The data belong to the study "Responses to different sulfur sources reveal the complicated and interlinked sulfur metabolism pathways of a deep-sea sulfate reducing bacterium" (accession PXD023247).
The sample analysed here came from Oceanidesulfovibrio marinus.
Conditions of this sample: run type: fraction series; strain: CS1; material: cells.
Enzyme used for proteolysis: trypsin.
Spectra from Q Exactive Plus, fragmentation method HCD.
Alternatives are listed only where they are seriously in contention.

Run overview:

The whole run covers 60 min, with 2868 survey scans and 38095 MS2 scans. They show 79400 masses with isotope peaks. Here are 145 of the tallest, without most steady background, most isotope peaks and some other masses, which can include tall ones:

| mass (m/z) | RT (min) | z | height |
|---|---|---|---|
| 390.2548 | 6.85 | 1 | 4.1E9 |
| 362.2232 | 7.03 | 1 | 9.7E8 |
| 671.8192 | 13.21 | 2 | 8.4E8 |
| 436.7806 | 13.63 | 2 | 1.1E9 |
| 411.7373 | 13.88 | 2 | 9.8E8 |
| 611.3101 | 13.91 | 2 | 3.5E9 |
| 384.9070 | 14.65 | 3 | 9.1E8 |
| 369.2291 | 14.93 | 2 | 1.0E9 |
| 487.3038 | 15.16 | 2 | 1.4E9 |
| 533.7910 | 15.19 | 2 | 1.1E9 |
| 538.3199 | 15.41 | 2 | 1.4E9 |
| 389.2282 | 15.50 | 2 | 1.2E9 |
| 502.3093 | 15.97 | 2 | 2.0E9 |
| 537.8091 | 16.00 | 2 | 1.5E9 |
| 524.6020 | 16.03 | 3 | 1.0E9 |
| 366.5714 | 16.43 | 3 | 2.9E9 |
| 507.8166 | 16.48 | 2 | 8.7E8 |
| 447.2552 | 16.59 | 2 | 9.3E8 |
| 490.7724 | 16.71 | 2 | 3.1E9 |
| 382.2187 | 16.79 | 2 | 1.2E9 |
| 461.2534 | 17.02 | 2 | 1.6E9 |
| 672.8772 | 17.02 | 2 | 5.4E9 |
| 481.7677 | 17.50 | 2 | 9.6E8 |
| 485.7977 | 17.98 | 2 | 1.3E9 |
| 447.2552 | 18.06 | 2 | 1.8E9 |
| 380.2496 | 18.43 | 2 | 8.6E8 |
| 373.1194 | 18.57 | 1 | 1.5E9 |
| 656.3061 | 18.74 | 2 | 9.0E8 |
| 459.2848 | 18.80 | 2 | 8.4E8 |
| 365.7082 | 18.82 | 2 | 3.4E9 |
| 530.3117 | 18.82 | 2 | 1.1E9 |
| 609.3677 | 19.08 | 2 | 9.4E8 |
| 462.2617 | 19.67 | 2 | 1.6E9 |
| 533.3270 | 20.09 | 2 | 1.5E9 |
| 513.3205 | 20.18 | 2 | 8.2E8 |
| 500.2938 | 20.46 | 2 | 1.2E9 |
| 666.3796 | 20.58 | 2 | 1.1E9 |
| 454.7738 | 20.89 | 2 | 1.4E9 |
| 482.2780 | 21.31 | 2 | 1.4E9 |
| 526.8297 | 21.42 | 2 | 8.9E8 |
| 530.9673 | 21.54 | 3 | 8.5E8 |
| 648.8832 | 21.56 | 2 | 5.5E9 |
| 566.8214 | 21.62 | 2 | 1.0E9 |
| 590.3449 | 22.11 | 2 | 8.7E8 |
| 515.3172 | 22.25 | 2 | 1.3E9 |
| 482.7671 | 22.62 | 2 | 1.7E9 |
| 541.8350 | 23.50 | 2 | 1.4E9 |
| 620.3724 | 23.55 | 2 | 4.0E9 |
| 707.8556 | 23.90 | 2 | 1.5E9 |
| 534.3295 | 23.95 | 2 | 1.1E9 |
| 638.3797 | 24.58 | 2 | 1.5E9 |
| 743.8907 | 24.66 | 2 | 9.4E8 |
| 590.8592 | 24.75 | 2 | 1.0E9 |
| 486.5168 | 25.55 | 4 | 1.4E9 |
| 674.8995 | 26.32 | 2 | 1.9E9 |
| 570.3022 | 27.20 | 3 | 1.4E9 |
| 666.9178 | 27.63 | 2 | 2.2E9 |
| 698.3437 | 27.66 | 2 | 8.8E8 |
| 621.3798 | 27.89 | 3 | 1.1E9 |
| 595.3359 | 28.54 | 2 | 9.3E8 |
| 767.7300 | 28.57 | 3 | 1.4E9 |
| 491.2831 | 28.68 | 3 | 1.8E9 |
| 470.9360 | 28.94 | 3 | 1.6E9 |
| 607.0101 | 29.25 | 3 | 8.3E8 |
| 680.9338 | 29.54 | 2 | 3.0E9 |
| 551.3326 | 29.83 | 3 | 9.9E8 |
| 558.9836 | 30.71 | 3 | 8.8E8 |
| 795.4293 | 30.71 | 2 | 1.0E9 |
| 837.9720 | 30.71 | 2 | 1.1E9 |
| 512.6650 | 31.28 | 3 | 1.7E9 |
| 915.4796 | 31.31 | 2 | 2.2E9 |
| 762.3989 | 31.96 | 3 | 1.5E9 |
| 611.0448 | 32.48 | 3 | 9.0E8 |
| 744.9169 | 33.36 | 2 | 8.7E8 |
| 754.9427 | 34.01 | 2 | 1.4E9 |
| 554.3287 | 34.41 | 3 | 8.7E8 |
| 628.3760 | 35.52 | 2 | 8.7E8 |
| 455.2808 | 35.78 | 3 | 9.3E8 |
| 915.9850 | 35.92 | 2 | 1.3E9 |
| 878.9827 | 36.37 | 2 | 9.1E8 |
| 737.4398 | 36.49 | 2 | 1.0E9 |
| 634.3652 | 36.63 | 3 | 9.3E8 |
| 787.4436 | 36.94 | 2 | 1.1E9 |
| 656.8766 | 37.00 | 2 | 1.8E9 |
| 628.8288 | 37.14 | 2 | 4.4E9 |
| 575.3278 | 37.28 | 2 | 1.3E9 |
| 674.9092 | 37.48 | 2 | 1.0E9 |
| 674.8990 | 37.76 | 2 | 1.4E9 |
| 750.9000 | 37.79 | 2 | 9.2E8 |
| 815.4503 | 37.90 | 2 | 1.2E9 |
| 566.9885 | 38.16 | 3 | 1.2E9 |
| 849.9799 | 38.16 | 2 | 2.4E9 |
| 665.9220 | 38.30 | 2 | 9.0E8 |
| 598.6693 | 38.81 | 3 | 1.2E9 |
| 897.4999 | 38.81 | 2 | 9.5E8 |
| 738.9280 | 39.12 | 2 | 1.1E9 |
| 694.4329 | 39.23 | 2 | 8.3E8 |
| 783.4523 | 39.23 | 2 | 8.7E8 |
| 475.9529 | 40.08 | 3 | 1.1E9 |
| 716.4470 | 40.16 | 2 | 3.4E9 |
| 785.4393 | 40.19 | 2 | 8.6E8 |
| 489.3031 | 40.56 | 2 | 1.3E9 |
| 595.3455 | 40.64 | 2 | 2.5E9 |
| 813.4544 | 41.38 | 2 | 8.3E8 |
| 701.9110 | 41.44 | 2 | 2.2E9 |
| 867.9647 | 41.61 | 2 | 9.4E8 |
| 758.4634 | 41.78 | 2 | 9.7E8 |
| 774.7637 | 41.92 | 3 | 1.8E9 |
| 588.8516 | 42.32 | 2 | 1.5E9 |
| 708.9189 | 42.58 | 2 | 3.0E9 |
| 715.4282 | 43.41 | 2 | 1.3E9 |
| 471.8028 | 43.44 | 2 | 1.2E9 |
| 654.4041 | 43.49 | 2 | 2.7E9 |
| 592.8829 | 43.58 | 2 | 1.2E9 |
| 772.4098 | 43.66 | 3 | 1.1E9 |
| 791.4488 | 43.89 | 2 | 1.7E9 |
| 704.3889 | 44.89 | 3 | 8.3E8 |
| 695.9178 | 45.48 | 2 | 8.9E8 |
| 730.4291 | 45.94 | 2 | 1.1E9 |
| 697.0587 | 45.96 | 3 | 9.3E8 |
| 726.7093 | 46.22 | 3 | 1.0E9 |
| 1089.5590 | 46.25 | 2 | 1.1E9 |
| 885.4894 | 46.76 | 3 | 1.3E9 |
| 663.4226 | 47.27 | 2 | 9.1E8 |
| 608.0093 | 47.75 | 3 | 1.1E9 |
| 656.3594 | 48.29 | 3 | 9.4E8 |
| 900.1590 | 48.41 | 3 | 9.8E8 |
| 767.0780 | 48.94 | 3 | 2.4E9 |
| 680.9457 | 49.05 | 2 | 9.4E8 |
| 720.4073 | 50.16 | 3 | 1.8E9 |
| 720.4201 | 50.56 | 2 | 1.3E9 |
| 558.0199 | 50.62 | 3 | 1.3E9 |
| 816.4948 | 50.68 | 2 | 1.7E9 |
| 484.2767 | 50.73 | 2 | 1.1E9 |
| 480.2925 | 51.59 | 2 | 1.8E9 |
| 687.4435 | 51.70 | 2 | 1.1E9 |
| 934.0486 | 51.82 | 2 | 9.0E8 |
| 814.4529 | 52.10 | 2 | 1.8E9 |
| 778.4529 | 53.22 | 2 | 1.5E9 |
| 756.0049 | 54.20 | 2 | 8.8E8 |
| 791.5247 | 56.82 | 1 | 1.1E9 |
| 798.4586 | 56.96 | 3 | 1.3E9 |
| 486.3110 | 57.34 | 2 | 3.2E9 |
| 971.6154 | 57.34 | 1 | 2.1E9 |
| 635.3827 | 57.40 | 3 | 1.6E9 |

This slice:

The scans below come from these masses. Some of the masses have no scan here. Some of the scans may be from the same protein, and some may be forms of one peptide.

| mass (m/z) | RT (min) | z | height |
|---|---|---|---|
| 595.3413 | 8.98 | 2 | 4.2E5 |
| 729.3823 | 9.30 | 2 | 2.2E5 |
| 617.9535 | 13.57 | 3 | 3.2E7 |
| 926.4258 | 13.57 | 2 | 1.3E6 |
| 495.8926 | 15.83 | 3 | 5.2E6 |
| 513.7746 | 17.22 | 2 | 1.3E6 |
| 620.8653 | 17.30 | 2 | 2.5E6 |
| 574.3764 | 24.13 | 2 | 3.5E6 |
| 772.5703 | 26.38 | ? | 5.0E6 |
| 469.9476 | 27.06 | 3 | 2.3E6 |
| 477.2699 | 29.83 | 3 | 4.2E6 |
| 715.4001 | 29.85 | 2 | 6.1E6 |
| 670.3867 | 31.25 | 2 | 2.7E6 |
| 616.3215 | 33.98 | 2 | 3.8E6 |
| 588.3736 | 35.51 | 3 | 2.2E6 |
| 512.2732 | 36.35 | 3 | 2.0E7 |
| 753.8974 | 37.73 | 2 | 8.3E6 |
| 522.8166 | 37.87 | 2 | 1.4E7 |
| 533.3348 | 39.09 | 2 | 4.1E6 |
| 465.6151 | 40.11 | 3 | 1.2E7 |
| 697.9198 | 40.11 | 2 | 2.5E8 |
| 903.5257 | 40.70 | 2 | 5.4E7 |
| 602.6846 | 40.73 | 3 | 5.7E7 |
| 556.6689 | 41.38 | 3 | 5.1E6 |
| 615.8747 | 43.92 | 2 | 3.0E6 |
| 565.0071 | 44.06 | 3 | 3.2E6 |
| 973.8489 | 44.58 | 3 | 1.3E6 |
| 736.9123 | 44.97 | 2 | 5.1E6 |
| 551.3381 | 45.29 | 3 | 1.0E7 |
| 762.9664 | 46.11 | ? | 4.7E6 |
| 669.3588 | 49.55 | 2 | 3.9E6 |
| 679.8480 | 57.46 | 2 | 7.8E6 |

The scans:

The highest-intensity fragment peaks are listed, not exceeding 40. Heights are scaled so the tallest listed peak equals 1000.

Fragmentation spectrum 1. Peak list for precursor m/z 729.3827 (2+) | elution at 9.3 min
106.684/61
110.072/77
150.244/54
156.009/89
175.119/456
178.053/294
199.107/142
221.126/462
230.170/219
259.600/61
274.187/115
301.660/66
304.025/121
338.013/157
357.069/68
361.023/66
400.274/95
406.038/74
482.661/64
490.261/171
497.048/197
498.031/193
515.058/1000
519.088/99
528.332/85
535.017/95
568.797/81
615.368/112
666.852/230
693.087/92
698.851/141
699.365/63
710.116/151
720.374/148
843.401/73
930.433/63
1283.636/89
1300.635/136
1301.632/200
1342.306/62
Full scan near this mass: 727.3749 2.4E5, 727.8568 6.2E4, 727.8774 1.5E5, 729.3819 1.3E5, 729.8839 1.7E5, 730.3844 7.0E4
Candidate: [+229.1629]-GLQSHSESVER
Confidence in the match: almost certain, 98%
Peak identities: 110.072 -> Imm-H; 175.119 -> y1; 230.170 -> intact tag; 400.274 -> b2; 490.261 -> y4; 528.332 -> b3; 568.797 -> b9-H2O^2+; 615.368 -> b4; 720.374 -> parent-H2O^2+; 843.401 -> y7; 930.433 -> y8; 1283.636 -> b10

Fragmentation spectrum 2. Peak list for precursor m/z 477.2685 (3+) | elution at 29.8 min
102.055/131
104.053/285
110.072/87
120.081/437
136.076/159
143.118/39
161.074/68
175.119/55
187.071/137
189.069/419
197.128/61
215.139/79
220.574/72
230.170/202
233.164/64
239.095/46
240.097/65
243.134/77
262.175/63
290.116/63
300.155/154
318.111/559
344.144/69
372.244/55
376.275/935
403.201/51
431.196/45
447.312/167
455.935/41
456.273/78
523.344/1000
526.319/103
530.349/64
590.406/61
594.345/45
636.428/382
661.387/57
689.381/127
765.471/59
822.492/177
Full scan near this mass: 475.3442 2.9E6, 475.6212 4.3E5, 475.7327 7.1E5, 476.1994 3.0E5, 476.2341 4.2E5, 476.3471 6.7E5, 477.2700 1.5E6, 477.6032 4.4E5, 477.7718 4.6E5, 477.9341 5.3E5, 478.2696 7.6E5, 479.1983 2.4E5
Candidate: [+229.1629]-AAPGYFM[+15.9949]AK[+229.1629]
Confidence in the match: almost certain, 99%
Peak identities: 104.053 -> Imm-M; 120.081 -> Imm-F; 136.076 -> Imm-Y; 230.170 -> intact tag; 372.244 -> b2; 376.275 -> y1; 447.312 -> y2; 455.935 -> parent-CH4SO^3+; 526.319 -> b4; 530.349 -> y3-CH4SO; 594.345 -> y3; 661.387 -> a5; 689.381 -> b5

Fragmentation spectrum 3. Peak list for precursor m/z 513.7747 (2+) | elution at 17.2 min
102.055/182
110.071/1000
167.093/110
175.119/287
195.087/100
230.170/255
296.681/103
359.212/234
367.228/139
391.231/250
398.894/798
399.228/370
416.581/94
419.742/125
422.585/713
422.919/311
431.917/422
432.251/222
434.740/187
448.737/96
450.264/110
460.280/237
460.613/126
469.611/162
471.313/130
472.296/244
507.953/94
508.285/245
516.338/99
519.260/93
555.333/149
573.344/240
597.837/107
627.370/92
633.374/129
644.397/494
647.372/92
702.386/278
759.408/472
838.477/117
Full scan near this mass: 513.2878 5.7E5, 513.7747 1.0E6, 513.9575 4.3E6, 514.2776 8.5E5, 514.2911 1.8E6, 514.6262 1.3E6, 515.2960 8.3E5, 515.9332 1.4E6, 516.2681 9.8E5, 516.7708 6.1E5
Candidate: [+229.1629]-SSDSVFR
Confidence in the match: highly likely, 90%
Peak identities: 175.119 -> y1; 230.170 -> intact tag; 508.285 -> y4; 519.260 -> b3

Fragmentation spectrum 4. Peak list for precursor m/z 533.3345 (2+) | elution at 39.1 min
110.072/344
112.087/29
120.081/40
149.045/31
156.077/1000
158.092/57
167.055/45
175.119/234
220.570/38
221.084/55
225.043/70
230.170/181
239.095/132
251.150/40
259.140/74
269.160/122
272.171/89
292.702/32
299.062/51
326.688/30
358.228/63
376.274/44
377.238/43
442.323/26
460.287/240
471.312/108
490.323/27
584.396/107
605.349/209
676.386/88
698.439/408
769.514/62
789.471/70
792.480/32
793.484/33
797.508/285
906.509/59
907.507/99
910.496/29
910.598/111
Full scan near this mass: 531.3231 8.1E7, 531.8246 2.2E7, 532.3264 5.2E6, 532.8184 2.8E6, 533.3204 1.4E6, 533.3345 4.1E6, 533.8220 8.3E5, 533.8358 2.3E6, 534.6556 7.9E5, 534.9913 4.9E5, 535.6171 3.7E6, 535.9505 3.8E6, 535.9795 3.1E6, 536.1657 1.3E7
Candidate: [+229.1629]-QLLNVLH
Confidence in the match: almost certain, 99%
Peak identities: 110.072 -> Imm-H; 156.077 -> y1; 230.170 -> intact tag; 251.150 -> y2-H2O; 269.160 -> y2; 358.228 -> b1; 471.312 -> b2; 584.396 -> b3; 698.439 -> b4; 769.514 -> a5; 797.508 -> b5; 910.598 -> b6

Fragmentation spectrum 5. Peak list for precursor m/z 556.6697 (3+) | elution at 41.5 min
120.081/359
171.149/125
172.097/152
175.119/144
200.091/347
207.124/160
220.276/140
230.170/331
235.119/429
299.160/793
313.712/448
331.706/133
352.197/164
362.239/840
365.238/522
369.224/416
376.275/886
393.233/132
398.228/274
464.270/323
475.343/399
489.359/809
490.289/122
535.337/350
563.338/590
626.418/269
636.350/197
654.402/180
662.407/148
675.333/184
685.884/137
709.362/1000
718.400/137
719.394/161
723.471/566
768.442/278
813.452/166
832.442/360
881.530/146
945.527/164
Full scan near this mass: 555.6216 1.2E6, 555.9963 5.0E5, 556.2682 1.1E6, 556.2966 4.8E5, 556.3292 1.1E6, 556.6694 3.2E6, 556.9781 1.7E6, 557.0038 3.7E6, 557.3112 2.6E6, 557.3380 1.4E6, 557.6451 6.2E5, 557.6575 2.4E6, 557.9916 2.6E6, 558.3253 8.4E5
Candidate: [+229.1629]-LM[+15.9949]LDNIPHIK[+229.1629]
Confidence in the match: almost certain, 99%
Peak identities: 230.170 -> intact tag; 313.712 -> y3^2+; 362.239 -> y4^2+; 376.275 -> y1; 489.359 -> y2; 490.289 -> b2; 535.337 -> parent-CH4SO^3+; 626.418 -> y3; 654.402 -> b4-CH4SO; 718.400 -> b4; 723.471 -> y4; 768.442 -> b5-CH4SO; 832.442 -> b5; 881.530 -> b6-CH4SO; 945.527 -> b6

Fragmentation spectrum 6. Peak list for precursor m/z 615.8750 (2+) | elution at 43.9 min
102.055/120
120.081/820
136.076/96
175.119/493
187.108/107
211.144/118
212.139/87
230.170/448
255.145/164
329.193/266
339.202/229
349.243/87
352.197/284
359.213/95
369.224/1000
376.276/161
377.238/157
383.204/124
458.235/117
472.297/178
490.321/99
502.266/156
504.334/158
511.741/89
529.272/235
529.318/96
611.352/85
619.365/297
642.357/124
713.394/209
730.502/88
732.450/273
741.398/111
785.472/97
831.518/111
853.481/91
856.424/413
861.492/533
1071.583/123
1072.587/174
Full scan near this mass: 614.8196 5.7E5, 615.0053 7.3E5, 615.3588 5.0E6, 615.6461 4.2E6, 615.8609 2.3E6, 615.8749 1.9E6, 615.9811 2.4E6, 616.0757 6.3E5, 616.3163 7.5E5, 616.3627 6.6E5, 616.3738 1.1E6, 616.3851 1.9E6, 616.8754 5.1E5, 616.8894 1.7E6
Candidate: [+229.1629]-ELFIVPGAR
Confidence in the match: almost certain, 99%
Peak identities: 102.055 -> Imm-E; 120.081 -> Imm-F; 175.119 -> y1; 230.170 -> intact tag; 359.213 -> b1; 383.204 -> y4-NH3; 472.297 -> b2; 619.365 -> b3; 732.450 -> b4; 831.518 -> b5
Likely interfering peptide: [+229.1629]-LEGPDDFEALAEGPR (3+, m/z 615.65): 329.193 -> y3; 458.235 -> y4; 529.272 -> y5; 529.318 -> b3; 642.357 -> y6; 713.394 -> y7; 741.398 -> b5; 856.424 -> b6

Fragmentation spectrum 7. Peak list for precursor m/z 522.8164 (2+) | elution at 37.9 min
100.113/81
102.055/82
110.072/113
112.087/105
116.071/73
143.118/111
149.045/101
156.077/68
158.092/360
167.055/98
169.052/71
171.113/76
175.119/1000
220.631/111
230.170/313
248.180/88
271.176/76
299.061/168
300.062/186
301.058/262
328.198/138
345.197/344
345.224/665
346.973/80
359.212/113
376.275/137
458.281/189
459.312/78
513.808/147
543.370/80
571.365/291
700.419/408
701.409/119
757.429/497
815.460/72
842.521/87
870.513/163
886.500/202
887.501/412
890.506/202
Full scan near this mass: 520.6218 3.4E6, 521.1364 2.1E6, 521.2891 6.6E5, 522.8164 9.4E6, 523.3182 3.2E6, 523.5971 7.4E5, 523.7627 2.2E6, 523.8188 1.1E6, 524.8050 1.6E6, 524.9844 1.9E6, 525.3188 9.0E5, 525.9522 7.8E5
Candidate: [+229.1629]-DLLEGLR
Confidence in the match: almost certain, 98%
Peak identities: 102.055 -> Imm-E; 112.087 -> Imm-R-NH3; 143.118 -> internal GL-CO; 158.092 -> y1-NH3; 171.113 -> internal GL; 175.119 -> y1; 230.170 -> intact tag; 271.176 -> y2-NH3; 328.198 -> y3-NH3; 345.197 -> b1; 345.224 -> y3; 458.281 -> b2; 513.808 -> parent-H2O^2+; 543.370 -> a3; 571.365 -> b3; 757.429 -> b5; 842.521 -> a6; 870.513 -> b6

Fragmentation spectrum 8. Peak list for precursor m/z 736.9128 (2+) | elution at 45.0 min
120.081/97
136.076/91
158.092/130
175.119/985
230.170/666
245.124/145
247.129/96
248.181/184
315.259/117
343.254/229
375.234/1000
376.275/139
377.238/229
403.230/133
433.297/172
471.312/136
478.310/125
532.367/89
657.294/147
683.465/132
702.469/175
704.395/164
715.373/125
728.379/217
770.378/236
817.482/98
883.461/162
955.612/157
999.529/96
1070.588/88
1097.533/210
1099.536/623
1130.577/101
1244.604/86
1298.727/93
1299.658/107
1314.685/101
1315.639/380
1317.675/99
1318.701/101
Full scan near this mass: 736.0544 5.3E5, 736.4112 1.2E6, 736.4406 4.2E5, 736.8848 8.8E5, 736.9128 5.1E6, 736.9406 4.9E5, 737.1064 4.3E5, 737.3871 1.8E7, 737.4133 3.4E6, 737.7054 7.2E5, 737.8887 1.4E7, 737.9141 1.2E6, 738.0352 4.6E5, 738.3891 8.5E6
Candidate: [+229.1629]-LAGLEVEDIER
Confidence in the match: about even, 45%
Peak identities: 158.092 -> y1-NH3; 175.119 -> y1; 230.170 -> intact tag; 315.259 -> a1; 343.254 -> b1; 471.312 -> b3; 1130.577 -> y10

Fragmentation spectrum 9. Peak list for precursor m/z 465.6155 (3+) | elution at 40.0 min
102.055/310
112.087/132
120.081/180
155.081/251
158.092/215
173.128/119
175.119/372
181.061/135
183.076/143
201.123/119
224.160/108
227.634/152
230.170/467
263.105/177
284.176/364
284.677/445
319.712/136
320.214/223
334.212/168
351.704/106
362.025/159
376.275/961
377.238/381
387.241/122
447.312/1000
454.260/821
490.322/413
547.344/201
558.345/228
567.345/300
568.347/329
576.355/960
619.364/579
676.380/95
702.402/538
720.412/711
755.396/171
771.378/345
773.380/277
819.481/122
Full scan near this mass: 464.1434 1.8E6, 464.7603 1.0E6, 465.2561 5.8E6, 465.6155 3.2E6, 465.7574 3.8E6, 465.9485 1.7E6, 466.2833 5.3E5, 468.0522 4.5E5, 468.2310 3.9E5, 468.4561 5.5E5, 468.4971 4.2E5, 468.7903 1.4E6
Candidate: [+229.1629]-FLETVEAK[+229.1629]
Confidence in the match: almost certain, 99%
Peak identities: 102.055 -> Imm-E; 120.081 -> Imm-F; 173.128 -> internal TV-CO; 201.123 -> internal TV; 224.160 -> y2^2+; 230.170 -> intact tag; 376.275 -> y1; 377.238 -> b1; 447.312 -> y2; 490.322 -> b2; 558.345 -> y3-H2O; 576.355 -> y3; 619.364 -> b3; 702.402 -> b4-H2O; 720.412 -> b4; 819.481 -> b5

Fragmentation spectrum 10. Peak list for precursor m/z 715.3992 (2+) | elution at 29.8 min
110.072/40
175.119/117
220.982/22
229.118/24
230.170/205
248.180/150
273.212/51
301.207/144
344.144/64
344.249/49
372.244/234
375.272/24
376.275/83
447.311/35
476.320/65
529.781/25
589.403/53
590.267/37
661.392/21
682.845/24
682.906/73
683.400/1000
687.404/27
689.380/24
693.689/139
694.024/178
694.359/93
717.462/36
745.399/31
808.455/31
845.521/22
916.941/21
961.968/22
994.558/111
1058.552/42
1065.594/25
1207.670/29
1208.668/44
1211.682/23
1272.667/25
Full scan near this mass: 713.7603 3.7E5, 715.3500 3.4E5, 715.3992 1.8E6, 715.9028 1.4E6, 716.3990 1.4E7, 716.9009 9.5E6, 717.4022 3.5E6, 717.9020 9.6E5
The same neutral mass as scan 2, at another charge and at about the same time. Recurring here: that scan's b2, b5, y1 and y2.
Candidate: [+229.1629]-AAPGYFM[+15.9949]AK[+229.1629]
Confidence in the match: almost certain, 99%
Peak identities: 230.170 -> intact tag; 273.212 -> a1; 301.207 -> b1; 344.249 -> a2; 372.244 -> b2; 376.275 -> y1; 447.311 -> y2; 529.781 -> y7^2+; 683.400 -> parent-CH4SO^2+; 689.380 -> b5; 994.558 -> y7-CH4SO; 1058.552 -> y7; 1065.594 -> y8-CH4SO

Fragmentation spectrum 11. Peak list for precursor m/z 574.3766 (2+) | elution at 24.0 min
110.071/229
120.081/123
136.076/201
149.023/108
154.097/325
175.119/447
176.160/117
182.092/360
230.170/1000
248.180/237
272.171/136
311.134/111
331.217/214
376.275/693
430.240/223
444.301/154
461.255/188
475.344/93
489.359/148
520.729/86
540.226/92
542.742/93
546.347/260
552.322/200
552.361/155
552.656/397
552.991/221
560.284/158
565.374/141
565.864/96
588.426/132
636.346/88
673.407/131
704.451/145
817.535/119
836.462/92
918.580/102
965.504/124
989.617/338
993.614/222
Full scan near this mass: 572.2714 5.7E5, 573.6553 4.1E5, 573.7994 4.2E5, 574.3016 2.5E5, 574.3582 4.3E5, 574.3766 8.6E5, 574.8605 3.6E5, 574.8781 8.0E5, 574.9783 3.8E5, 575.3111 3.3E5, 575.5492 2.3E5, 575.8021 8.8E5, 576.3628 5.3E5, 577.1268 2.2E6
Candidate: no peptide assigned

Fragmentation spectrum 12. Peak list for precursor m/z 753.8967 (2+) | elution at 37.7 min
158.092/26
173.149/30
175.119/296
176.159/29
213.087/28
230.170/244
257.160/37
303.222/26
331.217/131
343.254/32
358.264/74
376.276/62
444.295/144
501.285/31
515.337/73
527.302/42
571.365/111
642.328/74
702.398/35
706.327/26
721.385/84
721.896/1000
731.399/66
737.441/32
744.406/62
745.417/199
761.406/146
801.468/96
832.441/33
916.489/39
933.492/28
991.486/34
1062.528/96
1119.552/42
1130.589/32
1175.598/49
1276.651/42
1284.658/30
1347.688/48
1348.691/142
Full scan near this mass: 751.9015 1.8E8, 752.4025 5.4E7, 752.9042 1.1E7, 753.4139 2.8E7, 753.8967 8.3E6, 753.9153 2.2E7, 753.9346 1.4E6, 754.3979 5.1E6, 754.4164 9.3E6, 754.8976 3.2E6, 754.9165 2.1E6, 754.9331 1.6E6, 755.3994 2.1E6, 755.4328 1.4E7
Candidate: [+229.1629]-M[+15.9949]VDDVPSMVLR
Confidence in the match: almost certain, 99%
Peak identities: 158.092 -> y1-NH3; 175.119 -> y1; 230.170 -> intact tag; 501.285 -> y4-NH3; 527.302 -> b3-CH4SO; 642.328 -> b4-CH4SO; 702.398 -> y6; 706.327 -> b4; 721.896 -> parent-CH4SO^2+; 801.468 -> y7; 916.489 -> y8; 1130.589 -> y10

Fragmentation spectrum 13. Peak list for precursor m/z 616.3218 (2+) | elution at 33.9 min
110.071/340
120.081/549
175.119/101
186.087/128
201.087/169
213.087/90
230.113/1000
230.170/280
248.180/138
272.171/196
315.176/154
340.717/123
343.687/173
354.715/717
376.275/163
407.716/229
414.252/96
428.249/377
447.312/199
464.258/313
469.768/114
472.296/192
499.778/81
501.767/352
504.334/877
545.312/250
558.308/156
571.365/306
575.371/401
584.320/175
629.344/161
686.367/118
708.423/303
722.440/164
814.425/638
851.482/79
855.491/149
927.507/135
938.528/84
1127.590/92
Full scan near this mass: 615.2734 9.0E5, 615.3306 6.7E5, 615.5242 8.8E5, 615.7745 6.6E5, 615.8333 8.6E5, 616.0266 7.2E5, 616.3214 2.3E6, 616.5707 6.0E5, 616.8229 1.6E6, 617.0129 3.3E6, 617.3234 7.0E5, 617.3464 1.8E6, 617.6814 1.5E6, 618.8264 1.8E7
Candidate: [+229.1629]-LEVHFM[+15.9949]PN
Confidence in the match: almost certain, 98%
Peak identities: 110.071 -> Imm-H; 120.081 -> Imm-F; 213.087 -> y2-NH3; 230.113 -> y2; 230.170 -> intact tag; 354.715 -> b4^2+; 428.249 -> b5^2+; 472.296 -> b2; 501.767 -> b6^2+; 571.365 -> b3; 584.320 -> parent-CH4SO^2+; 708.423 -> b4; 855.491 -> b5; 938.528 -> b6-CH4SO

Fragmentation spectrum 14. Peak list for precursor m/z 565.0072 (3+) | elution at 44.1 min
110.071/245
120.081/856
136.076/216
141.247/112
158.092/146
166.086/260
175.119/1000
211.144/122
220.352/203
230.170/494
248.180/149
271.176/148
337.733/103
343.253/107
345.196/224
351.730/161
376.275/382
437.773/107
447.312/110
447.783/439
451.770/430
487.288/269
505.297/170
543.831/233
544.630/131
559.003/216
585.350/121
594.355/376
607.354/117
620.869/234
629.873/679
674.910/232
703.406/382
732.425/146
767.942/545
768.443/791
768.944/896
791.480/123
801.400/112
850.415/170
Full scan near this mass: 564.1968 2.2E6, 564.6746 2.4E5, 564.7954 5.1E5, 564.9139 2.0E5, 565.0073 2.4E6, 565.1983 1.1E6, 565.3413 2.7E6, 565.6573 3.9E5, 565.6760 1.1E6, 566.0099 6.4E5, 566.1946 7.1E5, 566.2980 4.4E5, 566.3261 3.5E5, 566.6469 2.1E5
Candidate: [+229.1629]-DK[+229.1629]AEALTAFLR
Confidence in the match: almost certain, 99%
Peak identities: 120.081 -> Imm-F; 158.092 -> y1-NH3; 175.119 -> y1; 230.170 -> intact tag; 271.176 -> y2-NH3; 345.196 -> b1; 351.730 -> b2^2+; 451.770 -> b4^2+; 487.288 -> b5^2+; 543.831 -> b6^2+; 559.003 -> parent-H2O^3+; 585.350 -> b7-H2O^2+; 594.355 -> b7^2+; 607.354 -> y5; 620.869 -> b8-H2O^2+; 629.873 -> b8^2+; 674.910 -> y10^2+; 703.406 -> b9^2+; 791.480 -> y7

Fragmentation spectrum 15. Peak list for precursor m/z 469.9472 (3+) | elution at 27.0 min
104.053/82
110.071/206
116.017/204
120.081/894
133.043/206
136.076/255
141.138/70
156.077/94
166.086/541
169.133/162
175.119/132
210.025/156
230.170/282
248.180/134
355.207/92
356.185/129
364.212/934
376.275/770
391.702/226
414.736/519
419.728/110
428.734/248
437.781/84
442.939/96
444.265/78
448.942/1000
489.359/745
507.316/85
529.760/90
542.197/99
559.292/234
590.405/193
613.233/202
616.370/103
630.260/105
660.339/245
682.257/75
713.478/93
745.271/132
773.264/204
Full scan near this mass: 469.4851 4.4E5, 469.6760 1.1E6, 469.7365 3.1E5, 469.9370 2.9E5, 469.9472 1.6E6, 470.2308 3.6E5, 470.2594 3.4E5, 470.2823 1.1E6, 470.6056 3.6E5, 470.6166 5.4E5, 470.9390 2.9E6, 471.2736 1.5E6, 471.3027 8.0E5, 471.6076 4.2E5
Candidate: unknown

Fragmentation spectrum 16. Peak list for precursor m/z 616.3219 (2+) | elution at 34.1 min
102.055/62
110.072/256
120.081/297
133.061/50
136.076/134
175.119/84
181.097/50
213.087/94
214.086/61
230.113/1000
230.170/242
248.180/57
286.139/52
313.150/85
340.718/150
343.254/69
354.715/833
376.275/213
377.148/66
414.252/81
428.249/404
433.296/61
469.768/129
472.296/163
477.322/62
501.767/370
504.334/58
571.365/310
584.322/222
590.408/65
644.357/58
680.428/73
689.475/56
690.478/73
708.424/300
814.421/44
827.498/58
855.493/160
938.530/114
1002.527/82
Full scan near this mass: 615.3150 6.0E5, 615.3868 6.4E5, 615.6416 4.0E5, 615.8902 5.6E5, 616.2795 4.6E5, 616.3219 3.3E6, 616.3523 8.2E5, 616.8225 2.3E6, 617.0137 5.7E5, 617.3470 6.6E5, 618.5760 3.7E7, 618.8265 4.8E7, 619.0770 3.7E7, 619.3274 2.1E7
The same precursor as scan 13 and at about the same time. Recurring here: that scan's b2, b3, b4, b4^2+, b5, b5^2+, b6^2+ and y2.
Candidate: [+229.1629]-LEVHFM[+15.9949]PN
Confidence in the match: almost certain, 99%
Peak identities: 102.055 -> Imm-E; 110.072 -> Imm-H; 120.081 -> Imm-F; 133.061 -> y1; 213.087 -> y2-NH3; 230.113 -> y2; 230.170 -> intact tag; 313.150 -> y3-CH4SO; 343.254 -> b1; 354.715 -> b4^2+; 377.148 -> y3; 428.249 -> b5^2+; 472.296 -> b2; 501.767 -> b6^2+; 571.365 -> b3; 584.322 -> parent-CH4SO^2+; 680.428 -> a4; 708.424 -> b4; 827.498 -> a5; 855.493 -> b5; 938.530 -> b6-CH4SO; 1002.527 -> b6

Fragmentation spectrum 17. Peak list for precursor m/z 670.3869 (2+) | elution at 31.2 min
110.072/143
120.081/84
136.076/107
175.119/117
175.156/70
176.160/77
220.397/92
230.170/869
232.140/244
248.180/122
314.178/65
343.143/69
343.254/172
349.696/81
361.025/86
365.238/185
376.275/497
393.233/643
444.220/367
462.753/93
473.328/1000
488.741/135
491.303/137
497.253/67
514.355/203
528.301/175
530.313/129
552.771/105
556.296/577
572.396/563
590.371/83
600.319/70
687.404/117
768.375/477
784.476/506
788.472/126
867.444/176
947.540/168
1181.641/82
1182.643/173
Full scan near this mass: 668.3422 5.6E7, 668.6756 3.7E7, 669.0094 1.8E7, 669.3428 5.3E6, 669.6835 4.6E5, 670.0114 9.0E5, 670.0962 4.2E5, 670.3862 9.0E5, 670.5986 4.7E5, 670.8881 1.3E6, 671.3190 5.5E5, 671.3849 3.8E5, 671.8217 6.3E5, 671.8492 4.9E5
Candidate: [+229.1629]-YYPDVPK[+229.1629]
Confidence in the match: almost certain, 98%
Peak identities: 136.076 -> Imm-Y; 230.170 -> intact tag; 365.238 -> a1; 376.275 -> y1; 393.233 -> b1; 473.328 -> y2; 528.301 -> a2; 556.296 -> b2; 572.396 -> y3; 768.375 -> b4; 784.476 -> y5; 867.444 -> b5; 947.540 -> y6

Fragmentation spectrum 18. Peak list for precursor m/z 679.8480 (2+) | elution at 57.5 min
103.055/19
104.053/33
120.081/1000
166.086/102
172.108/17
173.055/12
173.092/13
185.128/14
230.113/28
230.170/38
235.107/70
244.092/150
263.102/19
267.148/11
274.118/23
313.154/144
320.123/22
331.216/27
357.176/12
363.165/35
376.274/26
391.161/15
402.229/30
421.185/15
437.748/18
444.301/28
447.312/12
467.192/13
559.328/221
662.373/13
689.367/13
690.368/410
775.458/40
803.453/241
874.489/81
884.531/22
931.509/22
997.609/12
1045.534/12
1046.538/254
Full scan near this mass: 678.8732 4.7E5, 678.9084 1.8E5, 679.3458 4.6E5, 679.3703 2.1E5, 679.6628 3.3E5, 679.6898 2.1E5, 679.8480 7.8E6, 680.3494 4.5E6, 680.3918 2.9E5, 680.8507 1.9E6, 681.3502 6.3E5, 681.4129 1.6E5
Candidate: [+229.1629]-TLDMIAGDFF
Confidence in the match: almost certain, 99%
Peak identities: 104.053 -> Imm-M; 120.081 -> Imm-F; 166.086 -> y1; 173.055 -> internal GD; 185.128 -> internal IA; 230.170 -> intact tag; 235.107 -> internal DF-CO; 244.092 -> internal AGD; 263.102 -> internal DF; 313.154 -> y2; 320.123 -> internal GDF; 331.216 -> b1; 357.176 -> internal IAGD; 391.161 -> internal AGDF; 444.301 -> b2; 467.192 -> y4-H2O; 559.328 -> b3; 662.373 -> a4; 690.368 -> b4; 775.458 -> a5; 803.453 -> b5; 874.489 -> b6; 931.509 -> b7; 1046.538 -> b8

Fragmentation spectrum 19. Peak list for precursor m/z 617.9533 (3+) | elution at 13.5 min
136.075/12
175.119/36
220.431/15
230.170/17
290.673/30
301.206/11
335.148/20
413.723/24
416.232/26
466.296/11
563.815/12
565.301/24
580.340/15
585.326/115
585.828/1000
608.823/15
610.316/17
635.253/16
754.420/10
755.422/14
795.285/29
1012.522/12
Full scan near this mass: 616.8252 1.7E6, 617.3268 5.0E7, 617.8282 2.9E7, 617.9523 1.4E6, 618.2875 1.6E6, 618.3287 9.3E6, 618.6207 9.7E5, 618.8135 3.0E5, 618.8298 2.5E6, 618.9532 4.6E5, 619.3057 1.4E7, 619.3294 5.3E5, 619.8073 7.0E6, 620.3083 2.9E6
Candidate: [+229.1629]-HVNYTNVC[+57.0215]ANDC[+57.0215]R
Confidence in the match: highly likely, 90%
Peak identities: 136.075 -> Imm-Y; 175.119 -> y1; 230.170 -> intact tag; 290.673 -> b3^2+; 335.148 -> y2; 413.723 -> b5-H2O^2+; 466.296 -> b2; 580.340 -> b3; 635.253 -> y5; 795.285 -> y6

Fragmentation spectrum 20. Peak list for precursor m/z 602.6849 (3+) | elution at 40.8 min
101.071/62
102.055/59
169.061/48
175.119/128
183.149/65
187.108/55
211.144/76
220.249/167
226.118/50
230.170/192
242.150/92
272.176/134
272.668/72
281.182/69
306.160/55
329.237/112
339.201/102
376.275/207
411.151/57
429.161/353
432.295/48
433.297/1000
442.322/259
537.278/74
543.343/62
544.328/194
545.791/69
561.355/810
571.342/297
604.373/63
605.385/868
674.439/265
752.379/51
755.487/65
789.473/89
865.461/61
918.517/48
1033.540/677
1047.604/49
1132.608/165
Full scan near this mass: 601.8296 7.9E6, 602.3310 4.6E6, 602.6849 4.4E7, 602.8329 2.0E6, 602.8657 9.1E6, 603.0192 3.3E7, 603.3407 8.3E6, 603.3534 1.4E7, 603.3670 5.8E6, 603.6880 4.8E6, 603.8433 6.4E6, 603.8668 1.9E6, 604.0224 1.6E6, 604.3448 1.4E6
Candidate: [+229.1629]-VLYPSEDVIQGK[+229.1629]
Confidence in the match: almost certain, 99%
Peak identities: 101.071 -> Imm-Q; 102.055 -> Imm-E; 230.170 -> intact tag; 242.150 -> internal IQ; 272.668 -> y3-NH3^2+; 281.182 -> y3^2+; 329.237 -> b1; 376.275 -> y1; 429.161 -> internal PSED; 433.297 -> y2; 442.322 -> b2; 543.343 -> y3-H2O; 544.328 -> y3-NH3; 561.355 -> y3; 605.385 -> b3; 674.439 -> y4; 789.473 -> b5; 918.517 -> b6; 1033.540 -> b7; 1132.608 -> b8

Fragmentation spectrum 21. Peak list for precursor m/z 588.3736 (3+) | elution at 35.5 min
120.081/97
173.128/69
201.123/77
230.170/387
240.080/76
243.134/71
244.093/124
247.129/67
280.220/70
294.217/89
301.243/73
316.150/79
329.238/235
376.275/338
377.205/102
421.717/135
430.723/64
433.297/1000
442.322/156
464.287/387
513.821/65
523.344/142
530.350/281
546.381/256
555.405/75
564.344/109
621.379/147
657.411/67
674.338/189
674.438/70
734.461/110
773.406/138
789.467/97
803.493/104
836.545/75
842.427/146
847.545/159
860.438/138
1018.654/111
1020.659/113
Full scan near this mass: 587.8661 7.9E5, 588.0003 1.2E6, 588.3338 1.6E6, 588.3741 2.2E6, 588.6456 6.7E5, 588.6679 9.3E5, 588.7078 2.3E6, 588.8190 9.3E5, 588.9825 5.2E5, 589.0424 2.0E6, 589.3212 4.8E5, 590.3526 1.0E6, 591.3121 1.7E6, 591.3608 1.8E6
Candidate: [+229.1629]-K[+229.1629]PAGDVTLFK[+229.1629]
Confidence in the match: almost certain, 99%
Peak identities: 120.081 -> Imm-F; 230.170 -> intact tag; 244.093 -> internal AGD; 294.217 -> b1^2+; 316.150 -> internal DVT; 376.275 -> y1; 464.287 -> b5^2+; 513.821 -> b6^2+; 523.344 -> y2; 564.344 -> b7^2+; 836.545 -> y5
Likely interfering peptide: [+229.1629]-M[+15.9949]PAEVSIDQLGK[+229.1629] (3+, m/z 588.00): 433.297 -> y2; 546.381 -> y3; 674.338 -> b4; 674.438 -> y4; 773.406 -> b5; 789.467 -> y5; 860.438 -> b6

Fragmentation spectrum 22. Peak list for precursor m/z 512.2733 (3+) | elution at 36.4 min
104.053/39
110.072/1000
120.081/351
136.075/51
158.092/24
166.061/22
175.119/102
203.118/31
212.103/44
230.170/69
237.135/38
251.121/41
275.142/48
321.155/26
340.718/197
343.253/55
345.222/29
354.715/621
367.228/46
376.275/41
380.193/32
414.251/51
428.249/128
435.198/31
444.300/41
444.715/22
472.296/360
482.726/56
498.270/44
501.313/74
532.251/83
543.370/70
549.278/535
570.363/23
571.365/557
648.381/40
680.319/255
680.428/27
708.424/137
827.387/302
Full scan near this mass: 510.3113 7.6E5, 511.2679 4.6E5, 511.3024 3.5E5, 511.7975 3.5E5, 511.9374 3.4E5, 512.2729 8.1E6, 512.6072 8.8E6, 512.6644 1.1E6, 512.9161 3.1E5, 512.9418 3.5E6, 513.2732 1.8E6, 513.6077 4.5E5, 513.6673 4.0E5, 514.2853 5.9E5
Compared with scan 16, this peptide measures about 303.17 Da heavier. Shared peaks include that scan's b1, b2, b3, b4, b4^2+ and b5^2+. Shifted by that mass: that scan's y3 to 680.319 (y5 here).
Candidate: [+229.1629]-LEVHFMPNYR
Confidence in the match: almost certain, 99%
Peak identities: 104.053 -> Imm-M; 110.072 -> Imm-H; 120.081 -> Imm-F; 136.075 -> Imm-Y; 158.092 -> y1-NH3; 175.119 -> y1; 212.103 -> internal PN; 230.170 -> intact tag; 237.135 -> internal VH; 275.142 -> y4^2+; 321.155 -> y2-NH3; 343.253 -> b1; 354.715 -> b4^2+; 428.249 -> b5^2+; 435.198 -> y3-NH3; 444.300 -> a2; 472.296 -> b2; 482.726 -> y7^2+; 543.370 -> a3; 549.278 -> y4; 571.365 -> b3; 680.319 -> y5; 680.428 -> a4; 708.424 -> b4; 827.387 -> y6

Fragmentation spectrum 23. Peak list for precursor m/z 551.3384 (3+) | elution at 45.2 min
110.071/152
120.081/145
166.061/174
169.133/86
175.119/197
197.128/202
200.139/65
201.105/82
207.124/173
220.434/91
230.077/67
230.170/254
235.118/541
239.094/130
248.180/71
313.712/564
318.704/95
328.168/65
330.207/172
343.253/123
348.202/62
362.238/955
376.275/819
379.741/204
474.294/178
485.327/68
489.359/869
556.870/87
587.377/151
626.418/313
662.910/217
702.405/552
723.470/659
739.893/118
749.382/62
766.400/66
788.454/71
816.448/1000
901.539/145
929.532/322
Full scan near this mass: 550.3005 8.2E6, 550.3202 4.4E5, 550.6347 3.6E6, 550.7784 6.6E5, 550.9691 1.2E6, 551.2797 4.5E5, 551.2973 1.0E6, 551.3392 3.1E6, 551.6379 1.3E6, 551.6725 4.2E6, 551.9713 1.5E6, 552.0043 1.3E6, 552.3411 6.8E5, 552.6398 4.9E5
Relative to scan 5, the neutral mass is about 15.99 Da lighter. Shared peaks include that scan's y1, y2, y3, y3^2+, y4 and y4^2+. Moved by the same mass: scan 5's b2 to 474.294, b4 to 702.405, b5 to 816.448, b6 to 929.532.
Candidate: [+229.1629]-LMLDNIPHIK[+229.1629]
Confidence in the match: almost certain, 99%
Peak identities: 110.071 -> Imm-H; 207.124 -> internal PH-CO; 230.077 -> internal DN; 230.170 -> intact tag; 235.118 -> internal PH; 313.712 -> y3^2+; 343.253 -> b1; 348.202 -> internal IPH; 362.238 -> y4^2+; 376.275 -> y1; 474.294 -> b2; 489.359 -> y2; 587.377 -> b3; 626.418 -> y3; 702.405 -> b4; 723.470 -> y4; 788.454 -> a5; 816.448 -> b5; 901.539 -> a6; 929.532 -> b6

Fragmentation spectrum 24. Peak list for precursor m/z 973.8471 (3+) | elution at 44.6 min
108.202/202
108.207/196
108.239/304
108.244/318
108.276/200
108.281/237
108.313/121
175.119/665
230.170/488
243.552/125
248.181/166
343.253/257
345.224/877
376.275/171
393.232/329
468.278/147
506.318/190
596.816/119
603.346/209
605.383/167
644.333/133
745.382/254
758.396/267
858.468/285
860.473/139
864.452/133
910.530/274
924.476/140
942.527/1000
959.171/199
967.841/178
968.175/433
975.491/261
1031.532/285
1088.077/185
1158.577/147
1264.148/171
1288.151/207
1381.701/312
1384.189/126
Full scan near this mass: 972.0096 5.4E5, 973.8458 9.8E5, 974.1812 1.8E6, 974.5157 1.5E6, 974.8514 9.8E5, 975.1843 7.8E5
Candidate: [+229.1629]-YLVSSRPC[+57.0215]PPEFANTIITSPDAVR
Confidence in the match: almost certain, 99%
Peak identities: 175.119 -> y1; 230.170 -> intact tag; 345.224 -> y3; 393.232 -> b1; 468.278 -> b6^2+; 506.318 -> b2; 596.816 -> b8^2+; 605.383 -> b3; 644.333 -> y6; 745.382 -> y7; 758.396 -> b11^2+; 858.468 -> y8; 864.452 -> y16^2+; 924.476 -> b14^2+; 967.841 -> parent-H2O^3+; 968.175 -> parent-NH3^3+; 1031.532 -> b16^2+; 1088.077 -> b17^2+; 1264.148 -> y23^2+; 1288.151 -> b21^2+

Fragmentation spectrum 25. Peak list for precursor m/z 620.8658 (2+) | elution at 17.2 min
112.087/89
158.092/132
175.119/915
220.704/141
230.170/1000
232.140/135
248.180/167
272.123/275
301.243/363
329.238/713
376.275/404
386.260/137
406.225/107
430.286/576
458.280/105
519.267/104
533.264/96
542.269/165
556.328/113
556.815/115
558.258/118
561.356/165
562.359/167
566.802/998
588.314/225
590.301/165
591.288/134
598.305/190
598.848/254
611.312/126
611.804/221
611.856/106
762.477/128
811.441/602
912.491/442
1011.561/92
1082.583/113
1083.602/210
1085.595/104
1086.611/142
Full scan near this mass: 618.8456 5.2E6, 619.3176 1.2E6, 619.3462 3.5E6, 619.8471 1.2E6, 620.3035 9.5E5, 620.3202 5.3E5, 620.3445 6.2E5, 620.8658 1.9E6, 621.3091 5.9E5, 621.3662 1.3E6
Candidate: [+229.1629]-VTPPGGQTVR
Confidence in the match: about even, 50%
Peak identities: 112.087 -> Imm-R-NH3; 158.092 -> y1-NH3; 175.119 -> y1; 230.170 -> intact tag; 301.243 -> a1; 329.238 -> b1; 406.225 -> y8^2+; 430.286 -> b2; 611.856 -> parent-H2O^2+; 811.441 -> y8; 912.491 -> y9

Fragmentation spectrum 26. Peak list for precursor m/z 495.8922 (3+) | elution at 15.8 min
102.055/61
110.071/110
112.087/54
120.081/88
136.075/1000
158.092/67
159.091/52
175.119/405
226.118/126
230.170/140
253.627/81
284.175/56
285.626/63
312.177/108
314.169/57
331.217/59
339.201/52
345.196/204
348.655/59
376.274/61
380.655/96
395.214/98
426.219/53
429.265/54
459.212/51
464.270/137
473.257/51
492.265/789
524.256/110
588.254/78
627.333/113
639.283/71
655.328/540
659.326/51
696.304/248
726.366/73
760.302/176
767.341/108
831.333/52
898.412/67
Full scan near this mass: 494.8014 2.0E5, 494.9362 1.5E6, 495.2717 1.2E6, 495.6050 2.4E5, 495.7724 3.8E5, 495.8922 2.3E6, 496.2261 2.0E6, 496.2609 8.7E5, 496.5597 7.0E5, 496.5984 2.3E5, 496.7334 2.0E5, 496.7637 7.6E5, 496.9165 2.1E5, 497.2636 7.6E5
Candidate: [+229.1629]-DFYAGDEM[+15.9949]HR
Confidence in the match: almost certain, 99%
Peak identities: 102.055 -> Imm-E; 110.071 -> Imm-H; 112.087 -> Imm-R-NH3; 120.081 -> Imm-F; 136.075 -> Imm-Y; 158.092 -> y1-NH3; 175.119 -> y1; 230.170 -> intact tag; 285.626 -> y4-H2O^2+; 312.177 -> y2; 345.196 -> b1; 348.655 -> y6-CH4SO^2+; 380.655 -> y6^2+; 395.214 -> y3-CH4SO; 459.212 -> y3; 464.270 -> a2; 492.265 -> b2; 524.256 -> y4-CH4SO; 588.254 -> y4; 627.333 -> a3; 639.283 -> y5-CH4SO; 655.328 -> b3; 696.304 -> y6-CH4SO; 726.366 -> b4; 760.302 -> y6; 767.341 -> y7-CH4SO; 831.333 -> y7; 898.412 -> b6

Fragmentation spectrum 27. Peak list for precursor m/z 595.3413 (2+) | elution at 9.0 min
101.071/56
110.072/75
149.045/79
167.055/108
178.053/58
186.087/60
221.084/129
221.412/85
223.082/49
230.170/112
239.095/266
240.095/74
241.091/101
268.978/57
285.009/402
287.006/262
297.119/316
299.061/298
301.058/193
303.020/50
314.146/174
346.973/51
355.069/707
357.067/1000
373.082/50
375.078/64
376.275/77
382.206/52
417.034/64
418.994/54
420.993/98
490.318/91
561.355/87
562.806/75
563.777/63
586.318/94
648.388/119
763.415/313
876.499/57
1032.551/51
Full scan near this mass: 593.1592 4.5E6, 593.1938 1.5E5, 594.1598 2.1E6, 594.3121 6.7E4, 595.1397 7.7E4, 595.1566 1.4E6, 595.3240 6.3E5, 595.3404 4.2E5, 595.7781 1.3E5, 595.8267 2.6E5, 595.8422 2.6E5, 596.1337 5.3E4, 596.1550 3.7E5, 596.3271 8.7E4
Candidate: VRDENISK[+229.1629]
Confidence in the match: about even, 50%
Peak identities: 230.170 -> intact tag; 376.275 -> y1

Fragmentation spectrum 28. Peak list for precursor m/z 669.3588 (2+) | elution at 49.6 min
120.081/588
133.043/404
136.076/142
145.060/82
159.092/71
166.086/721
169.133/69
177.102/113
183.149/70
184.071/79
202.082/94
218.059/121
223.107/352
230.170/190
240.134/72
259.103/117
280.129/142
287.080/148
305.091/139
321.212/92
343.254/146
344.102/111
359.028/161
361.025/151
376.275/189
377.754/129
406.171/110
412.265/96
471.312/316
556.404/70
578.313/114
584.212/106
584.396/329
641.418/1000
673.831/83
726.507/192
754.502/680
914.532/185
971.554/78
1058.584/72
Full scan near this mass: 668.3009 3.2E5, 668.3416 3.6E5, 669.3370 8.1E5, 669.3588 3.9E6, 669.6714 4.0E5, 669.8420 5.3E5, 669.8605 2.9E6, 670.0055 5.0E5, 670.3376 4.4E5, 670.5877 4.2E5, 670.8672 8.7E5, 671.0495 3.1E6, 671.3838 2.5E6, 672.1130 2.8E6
Candidate: [+229.1629]-IGAIGIC[+57.0215]GSGGF
Confidence in the match: almost certain, 99%
Peak identities: 120.081 -> Imm-F; 133.043 -> Imm-C(cam); 145.060 -> internal GS; 166.086 -> y1; 184.071 -> internal GSG-H2O; 202.082 -> internal GSG; 218.059 -> internal C[+57.0215]G; 223.107 -> y2; 230.170 -> intact tag; 259.103 -> internal GSGG; 280.129 -> y3; 287.080 -> internal C[+57.0215]GS-H2O; 305.091 -> internal C[+57.0215]GS; 343.254 -> b1; 406.171 -> y5-H2O; 471.312 -> b3; 556.404 -> a4; 584.212 -> y6; 584.396 -> b4; 641.418 -> b5; 726.507 -> a6; 754.502 -> b6; 914.532 -> b7; 971.554 -> b8; 1058.584 -> b9

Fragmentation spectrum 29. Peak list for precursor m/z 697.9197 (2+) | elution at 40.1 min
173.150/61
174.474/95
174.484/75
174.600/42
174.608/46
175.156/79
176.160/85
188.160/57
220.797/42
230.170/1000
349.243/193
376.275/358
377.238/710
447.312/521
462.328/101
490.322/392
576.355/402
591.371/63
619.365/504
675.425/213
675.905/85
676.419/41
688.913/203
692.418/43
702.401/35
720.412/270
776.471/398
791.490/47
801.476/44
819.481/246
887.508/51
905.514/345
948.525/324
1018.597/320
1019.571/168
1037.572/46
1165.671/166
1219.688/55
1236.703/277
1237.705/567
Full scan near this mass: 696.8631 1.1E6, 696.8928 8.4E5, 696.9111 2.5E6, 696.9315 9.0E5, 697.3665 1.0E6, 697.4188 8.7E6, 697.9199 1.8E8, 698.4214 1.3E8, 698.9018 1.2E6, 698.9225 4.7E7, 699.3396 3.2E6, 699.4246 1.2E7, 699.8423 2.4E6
Same neutral mass as scan 9, in a different charge state and at about the same time. Recurring here: that scan's b1, b2, b3, b4, b5, y1, y2 and y3.
Candidate: [+229.1629]-FLETVEAK[+229.1629]
Confidence in the match: almost certain, 99%
Peak identities: 230.170 -> intact tag; 349.243 -> a1; 376.275 -> y1; 377.238 -> b1; 447.312 -> y2; 462.328 -> a2; 490.322 -> b2; 576.355 -> y3; 591.371 -> a3; 619.365 -> b3; 675.425 -> y4; 688.913 -> parent-H2O^2+; 692.418 -> a4; 702.401 -> b4-H2O; 720.412 -> b4; 776.471 -> y5; 791.490 -> a5; 801.476 -> b5-H2O; 819.481 -> b5; 887.508 -> y6-H2O; 905.514 -> y6; 948.525 -> b6; 1018.597 -> y7

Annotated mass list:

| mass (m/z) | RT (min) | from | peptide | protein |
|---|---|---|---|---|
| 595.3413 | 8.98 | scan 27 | VRDENISK[+229.1629] (only a guess) | Alpha-1,4 glucan phosphorylase (A0A6P1ZKK9), if the peptide is right |
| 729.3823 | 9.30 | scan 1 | [+229.1629]-GLQSHSESVER | selB |
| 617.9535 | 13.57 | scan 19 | [+229.1629]-HVNYTNVC[+57.0215]ANDC[+57.0215]R | mqnE |
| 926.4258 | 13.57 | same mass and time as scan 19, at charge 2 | [+229.1629]-HVNYTNVC[+57.0215]ANDC[+57.0215]R | mqnE |
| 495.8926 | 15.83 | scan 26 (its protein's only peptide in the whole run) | [+229.1629]-DFYAGDEM[+15.9949]HR | Cyclophilin-like domain-containing protein (A0A6P1ZD12) (rests on one peptide) |
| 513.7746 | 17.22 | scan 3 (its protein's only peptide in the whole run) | [+229.1629]-SSDSVFR | Uncharacterized protein (A0A6P1ZIG1) (rests on one peptide) |
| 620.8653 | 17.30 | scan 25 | [+229.1629]-VTPPGGQTVR (uncertain) | DUF4340 domain-containing protein (A0ABX6NL71), if the peptide is right |
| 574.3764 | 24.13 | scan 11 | unlabelled | - |
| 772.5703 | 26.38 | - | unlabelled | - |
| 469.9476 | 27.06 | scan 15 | unlabelled | - |
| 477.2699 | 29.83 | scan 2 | [+229.1629]-AAPGYFM[+15.9949]AK[+229.1629] | Alpha-1,4 glucan phosphorylase (A0A6P1ZKK9) |
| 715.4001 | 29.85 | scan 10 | [+229.1629]-AAPGYFM[+15.9949]AK[+229.1629] | Alpha-1,4 glucan phosphorylase (A0A6P1ZKK9) |
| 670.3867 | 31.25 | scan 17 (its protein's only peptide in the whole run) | [+229.1629]-YYPDVPK[+229.1629] | D-alanyl-D-alanine dipeptidase (A0ABX6NG12) (rests on one peptide) |
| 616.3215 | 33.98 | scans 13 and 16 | [+229.1629]-LEVHFM[+15.9949]PN | Alpha-1,4 glucan phosphorylase (A0A6P1ZKK9) |
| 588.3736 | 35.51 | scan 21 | [+229.1629]-K[+229.1629]PAGDVTLFK[+229.1629] | DUF4340 domain-containing protein (A0ABX6NL71) |
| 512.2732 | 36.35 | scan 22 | [+229.1629]-LEVHFMPNYR | Alpha-1,4 glucan phosphorylase (A0A6P1ZKK9) |
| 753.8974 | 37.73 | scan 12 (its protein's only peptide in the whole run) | [+229.1629]-M[+15.9949]VDDVPSMVLR | protein-tyrosine-phosphatase (A0ABX6NKJ1) (rests on one peptide) |
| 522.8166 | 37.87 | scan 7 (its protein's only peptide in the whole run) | [+229.1629]-DLLEGLR | DUF2339 domain-containing protein (A0ABX6NHT6) (rests on one peptide) |
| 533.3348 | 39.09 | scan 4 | [+229.1629]-QLLNVLH | Alpha-1,4 glucan phosphorylase (A0A6P1ZKK9) |
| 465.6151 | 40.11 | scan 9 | [+229.1629]-FLETVEAK[+229.1629] | Alpha-1,4 glucan phosphorylase (A0A6P1ZKK9) |
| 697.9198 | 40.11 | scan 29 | [+229.1629]-FLETVEAK[+229.1629] | Alpha-1,4 glucan phosphorylase (A0A6P1ZKK9) |
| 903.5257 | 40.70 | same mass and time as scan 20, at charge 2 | [+229.1629]-VLYPSEDVIQGK[+229.1629] | Alpha-1,4 glucan phosphorylase (A0A6P1ZKK9) |
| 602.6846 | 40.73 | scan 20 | [+229.1629]-VLYPSEDVIQGK[+229.1629] | Alpha-1,4 glucan phosphorylase (A0A6P1ZKK9) |
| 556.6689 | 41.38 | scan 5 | [+229.1629]-LM[+15.9949]LDNIPHIK[+229.1629] | mqnE |
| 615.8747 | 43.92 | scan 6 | [+229.1629]-ELFIVPGAR | Alpha/beta hydrolase (A0A6P1ZCA5) |
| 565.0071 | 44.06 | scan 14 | [+229.1629]-DK[+229.1629]AEALTAFLR | DUF4340 domain-containing protein (A0ABX6NL71) |
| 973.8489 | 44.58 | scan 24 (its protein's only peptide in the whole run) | [+229.1629]-YLVSSRPC[+57.0215]PPEFANTIITSPDAVR | FAD-binding oxidoreductase (A0ABX6NBJ7) (rests on one peptide) |
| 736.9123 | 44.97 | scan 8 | [+229.1629]-LAGLEVEDIER (only a guess) | selB, if the peptide is right |
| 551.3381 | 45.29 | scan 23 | [+229.1629]-LMLDNIPHIK[+229.1629] | mqnE |
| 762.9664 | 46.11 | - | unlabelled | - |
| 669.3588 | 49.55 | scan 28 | [+229.1629]-IGAIGIC[+57.0215]GSGGF | Alpha/beta hydrolase (A0A6P1ZCA5) |
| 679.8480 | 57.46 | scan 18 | [+229.1629]-TLDMIAGDFF | Alpha-1,4 glucan phosphorylase (A0A6P1ZKK9) |

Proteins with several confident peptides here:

- Scans 2, 4, 9, 10, 13, 16, 18, 20, 22 and 29: 7 peptides of Alpha-1,4 glucan phosphorylase (DQK91_00720, A0A6P1ZKK9). These scans cover residues 292-303, 416-423, 588-594, 621-629, 652-661 and 753-762 of its 843 residues. Scan 27 may belong here too.
- Scans 5, 19 and 23: 2 peptides of Aminodeoxyfutalosine synthase (mqnE, A0ABX6NH75). These scans cover residues 65-77 and 286-295 of its 374 residues.
- Scans 6 and 28: 2 peptides of Alpha/beta hydrolase (DQK91_20370, A0A6P1ZCA5). These scans cover residues 121-132 and 285-293 of its 318 residues.
- Scans 14 and 21: 2 peptides of DUF4340 domain-containing protein (E8L03_16265, A0ABX6NL71). These scans cover residues 63-72 and 92-102 of its 508 residues. Scan 25 may belong here too.